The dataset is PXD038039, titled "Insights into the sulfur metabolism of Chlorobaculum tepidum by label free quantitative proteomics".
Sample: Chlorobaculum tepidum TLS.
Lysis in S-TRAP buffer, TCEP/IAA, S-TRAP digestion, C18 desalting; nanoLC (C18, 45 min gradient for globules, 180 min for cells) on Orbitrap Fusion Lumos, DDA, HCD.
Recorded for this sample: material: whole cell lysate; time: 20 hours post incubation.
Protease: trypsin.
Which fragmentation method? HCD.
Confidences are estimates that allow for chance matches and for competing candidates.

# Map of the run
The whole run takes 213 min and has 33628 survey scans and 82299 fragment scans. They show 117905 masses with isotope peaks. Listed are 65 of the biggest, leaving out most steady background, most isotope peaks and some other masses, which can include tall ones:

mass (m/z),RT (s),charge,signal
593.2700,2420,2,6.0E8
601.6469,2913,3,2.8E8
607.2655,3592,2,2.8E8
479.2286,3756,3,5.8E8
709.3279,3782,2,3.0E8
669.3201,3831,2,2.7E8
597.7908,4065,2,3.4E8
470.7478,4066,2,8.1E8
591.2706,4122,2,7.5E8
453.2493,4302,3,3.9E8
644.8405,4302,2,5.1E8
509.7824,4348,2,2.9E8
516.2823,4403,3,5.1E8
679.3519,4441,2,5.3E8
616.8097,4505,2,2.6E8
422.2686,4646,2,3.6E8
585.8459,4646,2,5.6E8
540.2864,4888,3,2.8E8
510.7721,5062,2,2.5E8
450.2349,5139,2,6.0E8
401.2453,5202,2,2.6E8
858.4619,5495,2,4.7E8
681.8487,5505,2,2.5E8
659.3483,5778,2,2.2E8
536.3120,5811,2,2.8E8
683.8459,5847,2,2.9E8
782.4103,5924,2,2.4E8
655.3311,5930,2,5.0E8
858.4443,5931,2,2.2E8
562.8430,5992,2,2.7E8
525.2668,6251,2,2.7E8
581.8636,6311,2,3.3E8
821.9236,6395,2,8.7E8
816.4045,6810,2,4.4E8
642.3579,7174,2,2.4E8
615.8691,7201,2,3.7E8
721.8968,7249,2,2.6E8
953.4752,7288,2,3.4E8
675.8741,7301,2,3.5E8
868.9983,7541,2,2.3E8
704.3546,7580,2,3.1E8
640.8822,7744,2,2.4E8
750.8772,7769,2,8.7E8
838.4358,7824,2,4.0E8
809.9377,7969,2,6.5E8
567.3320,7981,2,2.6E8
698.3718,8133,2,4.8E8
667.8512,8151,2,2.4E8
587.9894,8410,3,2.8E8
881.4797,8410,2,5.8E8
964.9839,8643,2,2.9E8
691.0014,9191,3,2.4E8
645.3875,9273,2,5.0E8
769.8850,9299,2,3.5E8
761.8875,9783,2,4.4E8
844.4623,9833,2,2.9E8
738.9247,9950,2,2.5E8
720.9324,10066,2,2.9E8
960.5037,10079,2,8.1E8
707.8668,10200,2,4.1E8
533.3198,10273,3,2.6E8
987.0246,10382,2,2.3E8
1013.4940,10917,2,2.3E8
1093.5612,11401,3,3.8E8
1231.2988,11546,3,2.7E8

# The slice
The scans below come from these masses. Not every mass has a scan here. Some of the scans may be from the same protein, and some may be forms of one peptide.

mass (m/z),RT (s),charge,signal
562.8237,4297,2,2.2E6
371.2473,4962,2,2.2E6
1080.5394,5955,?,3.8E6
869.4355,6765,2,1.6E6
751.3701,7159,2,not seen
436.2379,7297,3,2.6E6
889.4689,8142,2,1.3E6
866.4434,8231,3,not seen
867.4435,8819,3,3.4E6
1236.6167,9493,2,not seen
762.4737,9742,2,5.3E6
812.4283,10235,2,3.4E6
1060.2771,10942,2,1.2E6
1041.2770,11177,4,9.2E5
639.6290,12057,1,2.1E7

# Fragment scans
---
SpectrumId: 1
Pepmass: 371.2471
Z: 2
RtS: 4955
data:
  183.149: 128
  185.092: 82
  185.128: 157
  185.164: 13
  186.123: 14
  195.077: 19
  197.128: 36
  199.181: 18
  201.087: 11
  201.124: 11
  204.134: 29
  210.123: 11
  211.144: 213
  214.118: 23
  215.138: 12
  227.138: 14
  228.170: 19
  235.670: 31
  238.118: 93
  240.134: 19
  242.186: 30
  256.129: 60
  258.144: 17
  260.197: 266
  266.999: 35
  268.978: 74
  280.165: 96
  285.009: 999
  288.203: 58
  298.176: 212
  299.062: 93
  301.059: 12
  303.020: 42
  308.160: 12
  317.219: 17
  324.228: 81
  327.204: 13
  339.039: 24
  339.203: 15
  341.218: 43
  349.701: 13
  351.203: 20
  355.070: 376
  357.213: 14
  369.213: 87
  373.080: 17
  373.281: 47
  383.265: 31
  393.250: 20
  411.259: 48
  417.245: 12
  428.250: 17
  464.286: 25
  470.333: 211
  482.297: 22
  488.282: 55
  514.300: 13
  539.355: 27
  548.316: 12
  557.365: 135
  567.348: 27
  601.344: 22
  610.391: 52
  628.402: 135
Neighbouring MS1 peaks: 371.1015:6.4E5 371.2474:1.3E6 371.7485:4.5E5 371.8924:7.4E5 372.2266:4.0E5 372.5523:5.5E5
Peak labels: b2 at 185.13 | y4²⁺ at 235.67 | internal-ASP-H2O at 238.12 | y2-H2O at 242.19 | internal-ASP at 256.13 | y2 at 260.20 | internal-SPL-H2O at 280.17 | internal-SPL at 298.18 | internal-PLL at 324.23 | a4 at 341.22 | b4-H2O at 351.20 | b4 at 369.21 | y3 at 373.28 | internal-SPLL at 411.26 | b5-H2O at 464.29 | y4 at 470.33 | b5 at 482.30 | y5-H2O at 539.36 | y5 at 557.37 | y6-H2O at 610.39 | y6 at 628.40
Putative peptide: LASPLLK (confidence 99%)
Source protein: Glucose-1-phosphate thymidylyltransferase (rfbA, Q8KFM1)

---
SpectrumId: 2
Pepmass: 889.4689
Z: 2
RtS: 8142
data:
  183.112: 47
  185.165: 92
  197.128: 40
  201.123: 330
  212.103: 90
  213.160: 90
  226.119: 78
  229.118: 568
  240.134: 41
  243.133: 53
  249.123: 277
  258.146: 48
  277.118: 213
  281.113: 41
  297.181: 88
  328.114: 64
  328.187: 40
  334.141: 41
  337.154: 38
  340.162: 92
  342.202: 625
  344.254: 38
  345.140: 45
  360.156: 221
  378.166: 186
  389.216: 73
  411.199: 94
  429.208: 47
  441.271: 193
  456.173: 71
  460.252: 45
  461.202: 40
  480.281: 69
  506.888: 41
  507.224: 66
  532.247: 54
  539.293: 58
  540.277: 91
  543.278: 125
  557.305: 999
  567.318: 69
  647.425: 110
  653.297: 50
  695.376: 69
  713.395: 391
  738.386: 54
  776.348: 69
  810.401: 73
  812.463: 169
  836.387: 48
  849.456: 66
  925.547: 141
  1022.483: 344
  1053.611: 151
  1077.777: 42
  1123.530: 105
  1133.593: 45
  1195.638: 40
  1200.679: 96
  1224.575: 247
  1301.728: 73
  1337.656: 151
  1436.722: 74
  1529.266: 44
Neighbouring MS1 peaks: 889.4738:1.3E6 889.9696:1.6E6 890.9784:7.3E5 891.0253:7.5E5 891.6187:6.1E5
Peak labels: a2 at 201.12 | b2 at 229.12 | internal-PDD at 328.11 | b3 at 342.20 | b4 at 441.27 | internal-PDDQ at 456.17 | y4 at 480.28 | y5 at 567.32 | y6 at 695.38 | y7 at 810.40 | y9 at 1022.48 | y10 at 1123.53 | y11 at 1224.58 | y12 at 1337.66 | y13 at 1436.72
Putative peptide: DILVITTPDDQSSFVK (confidence 99%)
Source protein: Glucose-1-phosphate thymidylyltransferase (rfbA, Q8KFM1)

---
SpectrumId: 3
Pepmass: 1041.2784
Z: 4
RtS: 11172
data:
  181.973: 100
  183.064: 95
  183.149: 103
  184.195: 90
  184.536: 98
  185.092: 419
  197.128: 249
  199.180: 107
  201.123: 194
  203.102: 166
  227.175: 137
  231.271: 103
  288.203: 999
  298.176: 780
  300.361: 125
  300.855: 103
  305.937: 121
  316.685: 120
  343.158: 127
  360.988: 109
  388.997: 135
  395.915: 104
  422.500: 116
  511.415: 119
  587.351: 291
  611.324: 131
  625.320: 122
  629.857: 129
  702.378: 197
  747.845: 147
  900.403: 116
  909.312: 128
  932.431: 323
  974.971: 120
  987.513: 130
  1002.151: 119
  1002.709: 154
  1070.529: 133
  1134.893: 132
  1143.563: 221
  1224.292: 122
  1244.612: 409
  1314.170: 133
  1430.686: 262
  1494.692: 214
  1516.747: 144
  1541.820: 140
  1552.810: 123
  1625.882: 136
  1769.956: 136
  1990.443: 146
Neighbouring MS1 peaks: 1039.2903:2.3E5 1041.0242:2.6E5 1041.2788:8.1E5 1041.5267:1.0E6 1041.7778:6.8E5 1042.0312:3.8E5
Peak labels: b2-H2O at 185.09 | b2 at 203.10 | y2 at 288.20 | b3-H2O at 298.18 | internal-VEN at 343.16 | y5 at 587.35 | y6 at 702.38 | y12²⁺ at 747.85 | y8 at 932.43 | y10-CH4SO at 1143.56 | y11-CH4SO at 1244.61 | y12-CH4SO at 1430.69 | y12 at 1494.69
Putative peptide: TTLLSMISGILRPNEGSVVVENQDIWTM[+15.9949]KDDDLADLR picked at isotope +1 (confidence 50%); or TTLLSMISGILRPNEGSVVVENQDIW[+15.9949]TMKDDDLADLR picked at isotope +1 (confidence 10%)
The doubt is over which residue is modified.
Source protein: ABC-type export system, ATP-binding subunit (CT0552, Q8KEY0), if the peptide is right

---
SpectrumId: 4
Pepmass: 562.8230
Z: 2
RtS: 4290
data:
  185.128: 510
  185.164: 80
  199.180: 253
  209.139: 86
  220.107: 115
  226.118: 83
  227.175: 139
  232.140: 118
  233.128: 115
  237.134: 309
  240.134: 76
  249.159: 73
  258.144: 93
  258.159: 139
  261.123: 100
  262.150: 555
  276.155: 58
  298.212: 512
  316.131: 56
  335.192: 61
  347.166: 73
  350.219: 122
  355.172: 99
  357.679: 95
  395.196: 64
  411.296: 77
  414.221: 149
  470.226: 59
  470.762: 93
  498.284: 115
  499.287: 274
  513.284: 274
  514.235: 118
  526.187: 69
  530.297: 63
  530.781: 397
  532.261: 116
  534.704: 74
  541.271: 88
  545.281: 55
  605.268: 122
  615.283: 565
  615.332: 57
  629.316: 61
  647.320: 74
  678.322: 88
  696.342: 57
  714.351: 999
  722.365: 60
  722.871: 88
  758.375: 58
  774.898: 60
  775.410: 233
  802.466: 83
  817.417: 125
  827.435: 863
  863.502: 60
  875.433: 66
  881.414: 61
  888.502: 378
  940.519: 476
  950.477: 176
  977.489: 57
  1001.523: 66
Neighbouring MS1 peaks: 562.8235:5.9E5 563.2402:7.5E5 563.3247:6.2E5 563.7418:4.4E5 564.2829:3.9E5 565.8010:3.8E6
Peak labels: b2 at 185.13 | internal-II-CO at 199.18 | internal-II at 227.18 | y2 at 262.15 | b3 at 298.21 | y6²⁺ at 357.68 | b4 at 411.30 | y7²⁺ at 414.22 | y8²⁺ at 470.76 | y4 at 514.24 | y5 at 615.28 | y6-H2O at 696.34 | y6 at 714.35 | y7 at 827.44 | b8 at 863.50 | y8 at 940.52
Putative peptide: AIIIVTHDSR (confidence 99%)
Source protein: ABC-type export system, ATP-binding subunit (CT0552, Q8KEY0)

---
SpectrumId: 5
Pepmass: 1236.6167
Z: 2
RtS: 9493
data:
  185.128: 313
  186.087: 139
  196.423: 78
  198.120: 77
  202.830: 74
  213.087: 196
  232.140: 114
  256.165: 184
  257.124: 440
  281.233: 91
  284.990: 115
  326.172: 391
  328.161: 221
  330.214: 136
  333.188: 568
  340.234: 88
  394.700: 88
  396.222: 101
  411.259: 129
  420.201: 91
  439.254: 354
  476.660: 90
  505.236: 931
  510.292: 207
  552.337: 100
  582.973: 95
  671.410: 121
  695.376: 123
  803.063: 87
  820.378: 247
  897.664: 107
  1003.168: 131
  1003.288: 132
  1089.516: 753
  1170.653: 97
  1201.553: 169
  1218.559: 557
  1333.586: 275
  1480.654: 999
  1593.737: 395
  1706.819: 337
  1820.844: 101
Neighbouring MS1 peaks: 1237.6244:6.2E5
Peak labels: b2 at 185.13 | internal-GQ at 186.09 | internal-PD at 213.09 | y2 at 232.14 | b3 at 256.17 | internal-AGQ at 257.12 | internal-PDI at 326.17 | y3 at 333.19 | internal-PDIL at 439.25 | y5 at 505.24 | internal-PDILI at 552.34 | y8 at 820.38 | y11 at 1089.52 | y12 at 1218.56 | y13 at 1333.59 | y14 at 1480.65 | y15 at 1593.74 | y16 at 1706.82
Putative peptide: AIAGQPDILIFDEPTASLDGDTGR (confidence 99%)
Source protein: ABC-type export system, ATP-binding subunit (CT0552, Q8KEY0)

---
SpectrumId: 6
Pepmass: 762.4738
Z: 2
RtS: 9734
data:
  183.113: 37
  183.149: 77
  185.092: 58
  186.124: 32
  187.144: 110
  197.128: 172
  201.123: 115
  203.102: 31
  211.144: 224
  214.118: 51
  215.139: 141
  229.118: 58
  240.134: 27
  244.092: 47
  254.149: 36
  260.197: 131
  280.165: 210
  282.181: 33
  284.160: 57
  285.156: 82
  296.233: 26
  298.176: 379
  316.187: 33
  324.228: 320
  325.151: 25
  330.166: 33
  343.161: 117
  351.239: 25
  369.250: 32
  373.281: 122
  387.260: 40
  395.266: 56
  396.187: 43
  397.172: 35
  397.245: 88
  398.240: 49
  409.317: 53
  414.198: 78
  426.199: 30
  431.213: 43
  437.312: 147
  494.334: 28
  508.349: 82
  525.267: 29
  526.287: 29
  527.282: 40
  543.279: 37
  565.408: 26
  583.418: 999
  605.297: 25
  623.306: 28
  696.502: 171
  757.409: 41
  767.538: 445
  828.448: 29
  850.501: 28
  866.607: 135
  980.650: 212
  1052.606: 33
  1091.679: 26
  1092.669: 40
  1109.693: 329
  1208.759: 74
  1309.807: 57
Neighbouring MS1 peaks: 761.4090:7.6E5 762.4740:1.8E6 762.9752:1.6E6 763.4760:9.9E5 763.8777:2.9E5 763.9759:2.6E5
Peak labels: internal-TV-H2O at 183.11 | internal-IP-CO at 183.15 | internal-TT-H2O at 185.09 | internal-NV-CO at 186.12 | a2 at 187.14 | b2-H2O at 197.13 | internal-TV at 201.12 | internal-TT at 203.10 | internal-IP at 211.14 | internal-NV at 214.12 | b2 at 215.14 | internal-VE at 229.12 | internal-EN at 244.09 | y2 at 260.20 | internal-AIP at 282.18 | internal-NVA at 285.16 | b3-H2O at 298.18 | b3 at 316.19 | internal-IPL at 324.23 | internal-VEN-H2O at 325.15 | internal-TVE at 330.17 | internal-VEN at 343.16 | y3 at 373.28 | internal-AIPL at 395.27 | b4-H2O at 397.25 | internal-NVAI at 398.24 | internal-ENVA at 414.20 | internal-TTVE at 431.21 | internal-IPLI at 437.31 | b5-H2O at 526.29 | y5 at 583.42 | y6 at 696.50 | b7 at 757.41 | y7 at 767.54 | b8 at 828.45 | y8 at 866.61 | y9 at 980.65 | y10-H2O at 1091.68 | y10-NH3 at 1092.67 | y10 at 1109.69 | y11 at 1208.76 | y12 at 1309.81
Putative peptide: LTTVENVAIPLILK (confidence 99%)
Source protein: ABC-type export system, ATP-binding subunit (CT0552, Q8KEY0)

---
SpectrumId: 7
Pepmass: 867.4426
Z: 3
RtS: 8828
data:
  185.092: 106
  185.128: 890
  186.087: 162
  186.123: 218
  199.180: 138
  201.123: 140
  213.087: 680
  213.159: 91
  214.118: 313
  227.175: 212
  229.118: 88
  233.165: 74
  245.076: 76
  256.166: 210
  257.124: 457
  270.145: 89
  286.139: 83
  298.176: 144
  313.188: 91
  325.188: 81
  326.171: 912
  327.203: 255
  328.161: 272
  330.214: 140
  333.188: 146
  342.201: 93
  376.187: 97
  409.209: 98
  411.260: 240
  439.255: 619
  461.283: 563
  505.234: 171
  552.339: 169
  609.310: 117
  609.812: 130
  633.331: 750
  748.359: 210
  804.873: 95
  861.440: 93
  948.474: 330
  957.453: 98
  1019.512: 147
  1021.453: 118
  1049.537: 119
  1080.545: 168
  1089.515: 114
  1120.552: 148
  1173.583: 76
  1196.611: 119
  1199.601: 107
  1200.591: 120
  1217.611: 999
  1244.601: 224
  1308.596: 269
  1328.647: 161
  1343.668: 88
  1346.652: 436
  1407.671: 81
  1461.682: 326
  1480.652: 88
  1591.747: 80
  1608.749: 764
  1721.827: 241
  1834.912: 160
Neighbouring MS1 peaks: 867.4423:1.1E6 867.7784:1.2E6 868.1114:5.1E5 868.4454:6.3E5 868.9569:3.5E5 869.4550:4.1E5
Relative to scan 5, the neutral mass is about 128.09 Da heavier. Shared peaks include scan 5's b2 and b3. Shifted by that mass: that scan's y3 to 461.28 (y4 here), y5 to 633.33 (y6 here), y8 to 948.47 (y9 here), y11 to 1217.61 (y12 here), y12 to 1346.65 (y13 here).
Peak labels: internal-PD-CO at 185.09 | b2 at 185.13 | internal-GQ at 186.09 | internal-IL-CO at 199.18 | internal-SL at 201.12 | internal-PD at 213.09 | internal-IL at 227.18 | internal-DI at 229.12 | internal-DE at 245.08 | b3 at 256.17 | internal-AGQ at 257.12 | internal-PTA at 270.15 | internal-LDG at 286.14 | b4 at 313.19 | internal-PDI at 326.17 | internal-DIL at 342.20 | internal-IFD at 376.19 | internal-PDIL at 439.26 | y4 at 461.28 | internal-PDILI at 552.34 | y12²⁺ at 609.31 | y12²⁺+i at 609.81 | y6 at 633.33 | y7 at 748.36 | y15²⁺ at 804.87 | y8 at 861.44 | y9 at 948.47 | y10 at 1019.51 | y20²⁺ at 1080.55 | y11 at 1120.55 | y12-H2O at 1199.60 | y12-NH3 at 1200.59 | y12 at 1217.61 | y13-H2O at 1328.65 | y13 at 1346.65 | y14 at 1461.68 | y15 at 1608.75 | y16 at 1721.83 | y17 at 1834.91
Putative peptide: AIAGQPDILIFDEPTASLDGDTGRK (confidence 99%)
Source protein: ABC-type export system, ATP-binding subunit (CT0552, Q8KEY0)

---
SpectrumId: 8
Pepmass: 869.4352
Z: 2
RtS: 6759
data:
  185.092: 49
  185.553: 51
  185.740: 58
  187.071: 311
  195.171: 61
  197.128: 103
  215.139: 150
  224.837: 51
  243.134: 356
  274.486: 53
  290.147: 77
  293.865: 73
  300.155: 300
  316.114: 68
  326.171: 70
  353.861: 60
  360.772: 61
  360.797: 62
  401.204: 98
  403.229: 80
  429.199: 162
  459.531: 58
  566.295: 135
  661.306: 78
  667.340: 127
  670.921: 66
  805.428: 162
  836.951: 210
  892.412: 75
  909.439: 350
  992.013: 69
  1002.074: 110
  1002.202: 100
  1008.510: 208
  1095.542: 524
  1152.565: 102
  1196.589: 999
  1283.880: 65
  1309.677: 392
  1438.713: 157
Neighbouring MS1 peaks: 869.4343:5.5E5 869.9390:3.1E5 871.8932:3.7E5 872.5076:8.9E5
Peak labels: b2 at 187.07 | internal-IT-H2O at 197.13 | internal-IT at 215.14 | internal-EL at 243.13 | y2 at 290.15 | b3 at 300.16 | a4 at 401.20 | y3 at 403.23 | b4 at 429.20 | y4 at 566.30 | y5 at 667.34 | y7-NH3 at 892.41 | y7 at 909.44 | y8 at 1008.51 | y9 at 1095.54 | y10 at 1196.59 | y11 at 1309.68 | y12 at 1438.71
Putative peptide: GELEITSVNQTYLDR (confidence 99%)
Source protein: Glucose-1-phosphate thymidylyltransferase (rfbA, Q8KFM1)

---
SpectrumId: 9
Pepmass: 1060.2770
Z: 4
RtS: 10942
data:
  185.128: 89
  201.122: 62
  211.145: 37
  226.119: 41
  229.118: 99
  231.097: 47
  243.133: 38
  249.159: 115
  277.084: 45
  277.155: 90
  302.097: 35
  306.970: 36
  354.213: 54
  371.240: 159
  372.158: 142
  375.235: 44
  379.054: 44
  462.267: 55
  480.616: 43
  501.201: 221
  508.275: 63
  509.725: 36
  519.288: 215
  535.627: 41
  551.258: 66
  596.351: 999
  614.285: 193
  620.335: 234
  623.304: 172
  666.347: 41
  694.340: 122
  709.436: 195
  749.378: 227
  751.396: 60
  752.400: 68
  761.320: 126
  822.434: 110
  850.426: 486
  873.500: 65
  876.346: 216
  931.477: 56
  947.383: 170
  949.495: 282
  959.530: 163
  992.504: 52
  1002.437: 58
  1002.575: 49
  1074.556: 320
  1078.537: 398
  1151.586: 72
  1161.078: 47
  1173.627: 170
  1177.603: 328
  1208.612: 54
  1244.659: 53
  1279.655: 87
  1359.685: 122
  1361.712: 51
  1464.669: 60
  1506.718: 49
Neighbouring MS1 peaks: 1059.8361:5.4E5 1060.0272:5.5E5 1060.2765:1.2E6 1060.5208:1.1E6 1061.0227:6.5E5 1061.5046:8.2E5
Peak labels: none made
Putative peptide: not identified

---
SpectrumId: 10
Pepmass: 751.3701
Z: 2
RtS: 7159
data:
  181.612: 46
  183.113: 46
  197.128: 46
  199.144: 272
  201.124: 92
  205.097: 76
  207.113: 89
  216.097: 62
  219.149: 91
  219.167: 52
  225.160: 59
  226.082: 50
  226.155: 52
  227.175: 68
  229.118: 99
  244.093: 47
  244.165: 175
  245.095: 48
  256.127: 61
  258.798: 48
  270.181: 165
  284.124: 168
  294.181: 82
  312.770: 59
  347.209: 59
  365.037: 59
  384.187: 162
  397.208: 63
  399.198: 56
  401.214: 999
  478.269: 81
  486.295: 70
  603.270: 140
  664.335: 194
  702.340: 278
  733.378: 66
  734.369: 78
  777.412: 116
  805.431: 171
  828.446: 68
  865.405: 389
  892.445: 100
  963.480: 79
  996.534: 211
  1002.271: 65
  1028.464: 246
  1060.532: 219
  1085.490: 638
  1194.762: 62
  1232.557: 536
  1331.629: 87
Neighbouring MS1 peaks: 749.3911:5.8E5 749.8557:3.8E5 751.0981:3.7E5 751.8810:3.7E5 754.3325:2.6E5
Peak labels: internal-VV at 199.14 | internal-FG at 205.10 | b3 at 270.18 | y3-NH3 at 384.19 | y3 at 401.21 | y5 at 603.27 | y6 at 702.34 | y7 at 865.41 | y8 at 1028.46 | y9 at 1085.49 | y10 at 1232.56 | y11 at 1331.63
Putative peptide: AVVFGYYVSDPER (confidence 99%)
Source protein: Glucose-1-phosphate thymidylyltransferase (rfbA, Q8KFM1)

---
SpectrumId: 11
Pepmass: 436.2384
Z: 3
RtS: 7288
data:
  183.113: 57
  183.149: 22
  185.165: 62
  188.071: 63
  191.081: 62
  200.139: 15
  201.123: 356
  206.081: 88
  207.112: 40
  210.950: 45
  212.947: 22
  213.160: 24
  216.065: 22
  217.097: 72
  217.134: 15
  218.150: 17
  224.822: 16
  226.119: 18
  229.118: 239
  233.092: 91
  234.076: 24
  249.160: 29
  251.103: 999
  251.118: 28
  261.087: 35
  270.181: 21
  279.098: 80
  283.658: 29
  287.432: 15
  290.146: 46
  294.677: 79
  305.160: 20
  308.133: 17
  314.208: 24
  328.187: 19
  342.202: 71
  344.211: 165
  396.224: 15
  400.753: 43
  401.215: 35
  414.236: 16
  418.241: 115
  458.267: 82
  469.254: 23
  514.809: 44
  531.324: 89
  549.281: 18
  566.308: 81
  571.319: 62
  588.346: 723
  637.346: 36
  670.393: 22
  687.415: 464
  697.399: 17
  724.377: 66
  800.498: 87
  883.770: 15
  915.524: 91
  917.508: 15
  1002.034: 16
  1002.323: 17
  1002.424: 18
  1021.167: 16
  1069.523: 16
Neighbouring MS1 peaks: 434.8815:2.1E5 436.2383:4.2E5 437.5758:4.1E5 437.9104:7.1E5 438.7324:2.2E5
Peak labels: internal-IV-CO at 185.17 | internal-LD-CO at 201.12 | internal-IV at 213.16 | internal-LD at 229.12 | a2 at 251.10 | b2-H2O at 261.09 | internal-IVG at 270.18 | b2 at 279.10 | y2 at 290.15 | y5²⁺ at 294.68 | internal-DIV at 328.19 | internal-LDI at 342.20 | y6²⁺ at 344.21 | y7²⁺ at 400.75 | y3-NH3 at 401.22 | internal-GLKD at 414.24 | y3 at 418.24 | y8²⁺ at 458.27 | y9²⁺ at 514.81 | y4 at 531.32 | y5-NH3 at 571.32 | y5 at 588.35 | y6-NH3 at 670.39 | y6 at 687.42 | y7 at 800.50 | y8 at 915.52
Putative peptide: DYLDIVGLKDR (confidence 99%)
Source protein: ABC-type export system, ATP-binding subunit (CT0552, Q8KEY0)

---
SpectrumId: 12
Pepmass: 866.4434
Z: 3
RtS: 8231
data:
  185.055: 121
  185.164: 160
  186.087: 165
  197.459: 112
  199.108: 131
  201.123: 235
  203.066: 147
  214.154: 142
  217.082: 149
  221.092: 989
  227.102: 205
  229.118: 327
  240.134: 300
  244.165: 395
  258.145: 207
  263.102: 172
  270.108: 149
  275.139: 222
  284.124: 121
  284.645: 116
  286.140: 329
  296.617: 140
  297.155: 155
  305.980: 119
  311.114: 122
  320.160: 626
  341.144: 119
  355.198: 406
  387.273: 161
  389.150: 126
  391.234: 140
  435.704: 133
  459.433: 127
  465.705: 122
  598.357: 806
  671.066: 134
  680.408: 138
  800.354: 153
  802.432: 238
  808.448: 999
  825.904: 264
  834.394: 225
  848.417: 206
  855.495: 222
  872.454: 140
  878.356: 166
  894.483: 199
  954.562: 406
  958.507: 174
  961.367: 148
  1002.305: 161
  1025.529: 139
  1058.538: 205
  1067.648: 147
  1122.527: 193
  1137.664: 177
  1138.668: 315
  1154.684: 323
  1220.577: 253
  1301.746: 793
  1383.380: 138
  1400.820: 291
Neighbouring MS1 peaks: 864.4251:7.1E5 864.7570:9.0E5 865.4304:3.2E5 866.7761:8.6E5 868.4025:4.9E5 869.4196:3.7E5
Peak labels: b2 at 221.09 | y2 at 244.17 | b3 at 320.16 | internal-EKP at 355.20 | y5 at 598.36 | y7 at 855.50 | y16²⁺ at 894.48 | y8 at 954.56 | y18²⁺ at 1025.53 | y9 at 1067.65 | y10 at 1154.68 | y11 at 1301.75 | y12 at 1400.82
Putative peptide: YGVVEFDSDGQVFSIVEKPEKPK (confidence 99%)
Source protein: Glucose-1-phosphate thymidylyltransferase (rfbA, Q8KFM1)

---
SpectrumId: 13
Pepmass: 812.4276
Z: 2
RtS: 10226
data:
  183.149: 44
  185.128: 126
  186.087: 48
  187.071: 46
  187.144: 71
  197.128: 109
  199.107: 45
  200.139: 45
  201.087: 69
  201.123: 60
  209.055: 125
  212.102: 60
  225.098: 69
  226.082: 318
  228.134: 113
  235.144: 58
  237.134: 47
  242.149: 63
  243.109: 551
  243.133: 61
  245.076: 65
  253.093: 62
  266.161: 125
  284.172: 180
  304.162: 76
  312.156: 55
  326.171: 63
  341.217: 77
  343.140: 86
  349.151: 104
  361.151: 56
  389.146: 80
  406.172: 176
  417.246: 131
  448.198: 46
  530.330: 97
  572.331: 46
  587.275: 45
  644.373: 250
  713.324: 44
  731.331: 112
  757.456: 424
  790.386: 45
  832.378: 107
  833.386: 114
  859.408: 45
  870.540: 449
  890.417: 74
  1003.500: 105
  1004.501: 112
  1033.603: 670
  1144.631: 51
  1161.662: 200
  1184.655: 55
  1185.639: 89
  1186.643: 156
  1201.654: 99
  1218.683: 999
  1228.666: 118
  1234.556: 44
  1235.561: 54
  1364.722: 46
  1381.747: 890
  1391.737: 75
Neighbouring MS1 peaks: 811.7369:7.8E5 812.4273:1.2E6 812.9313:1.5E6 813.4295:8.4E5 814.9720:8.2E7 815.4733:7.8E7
Peak labels: internal-GQ at 186.09 | internal-LN-CO at 200.14 | b2-H2O at 225.10 | b2-NH3 at 226.08 | internal-LN at 228.13 | b2 at 243.11 | internal-LE at 243.13 | y2 at 304.16 | internal-LLN at 341.22 | internal-QYG at 349.15 | b3-NH3 at 389.15 | b3 at 406.17 | y3 at 417.25 | y4 at 530.33 | y9-H2O²⁺ at 572.33 | y5 at 644.37 | y6 at 757.46 | y7 at 870.54 | y8 at 1033.60 | y9-NH3 at 1144.63 | y9 at 1161.66 | y10-NH3 at 1201.65 | y10 at 1218.68 | y11-NH3 at 1364.72 | y11 at 1381.75
Putative peptide: NQYGQYLLNLLER (confidence 99%)
Source protein: Glucose-1-phosphate thymidylyltransferase (rfbA, Q8KFM1)

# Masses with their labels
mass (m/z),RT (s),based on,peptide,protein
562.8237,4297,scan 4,AIIIVTHDSR,"ABC-type export system, ATP-binding subunit (Q8KEY0)"
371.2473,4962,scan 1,LASPLLK,rfbA
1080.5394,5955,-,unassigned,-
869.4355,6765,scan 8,GELEITSVNQTYLDR,rfbA
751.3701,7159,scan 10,AVVFGYYVSDPER,rfbA
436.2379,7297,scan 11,DYLDIVGLKDR,"ABC-type export system, ATP-binding subunit (Q8KEY0)"
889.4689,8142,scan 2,DILVITTPDDQSSFVK,rfbA
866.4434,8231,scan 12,YGVVEFDSDGQVFSIVEKPEKPK,rfbA
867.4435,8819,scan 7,AIAGQPDILIFDEPTASLDGDTGRK,"ABC-type export system, ATP-binding subunit (Q8KEY0)"
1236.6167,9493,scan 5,AIAGQPDILIFDEPTASLDGDTGR,"ABC-type export system, ATP-binding subunit (Q8KEY0)"
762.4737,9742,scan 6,LTTVENVAIPLILK,"ABC-type export system, ATP-binding subunit (Q8KEY0)"
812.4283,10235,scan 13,NQYGQYLLNLLER,rfbA
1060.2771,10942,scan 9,unassigned,-
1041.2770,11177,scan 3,TTLLSMISGILRPNEGSVVVENQDIWTM[+15.9949]KDDDLADLR picked at isotope +1 (only a guess),"ABC-type export system, ATP-binding subunit (Q8KEY0), if the peptide is right"
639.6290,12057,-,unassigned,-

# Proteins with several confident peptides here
- Scans 1, 2, 8, 10, 12 and 13: 6 peptides of Glucose-1-phosphate thymidylyltransferase (rfbA, Q8KFM1). These scans cover residues 48-63, 133-168, 196-210 and 272-291 of its 293 residues.
- Scans 4, 5, 6, 7 and 11: 5 peptides of ABC-type export system, ATP-binding subunit (CT0552, Q8KEY0). These scans cover residues 103-116, 129-139, 160-184 and 199-208 of its 239 residues. Scan 3 may belong here too.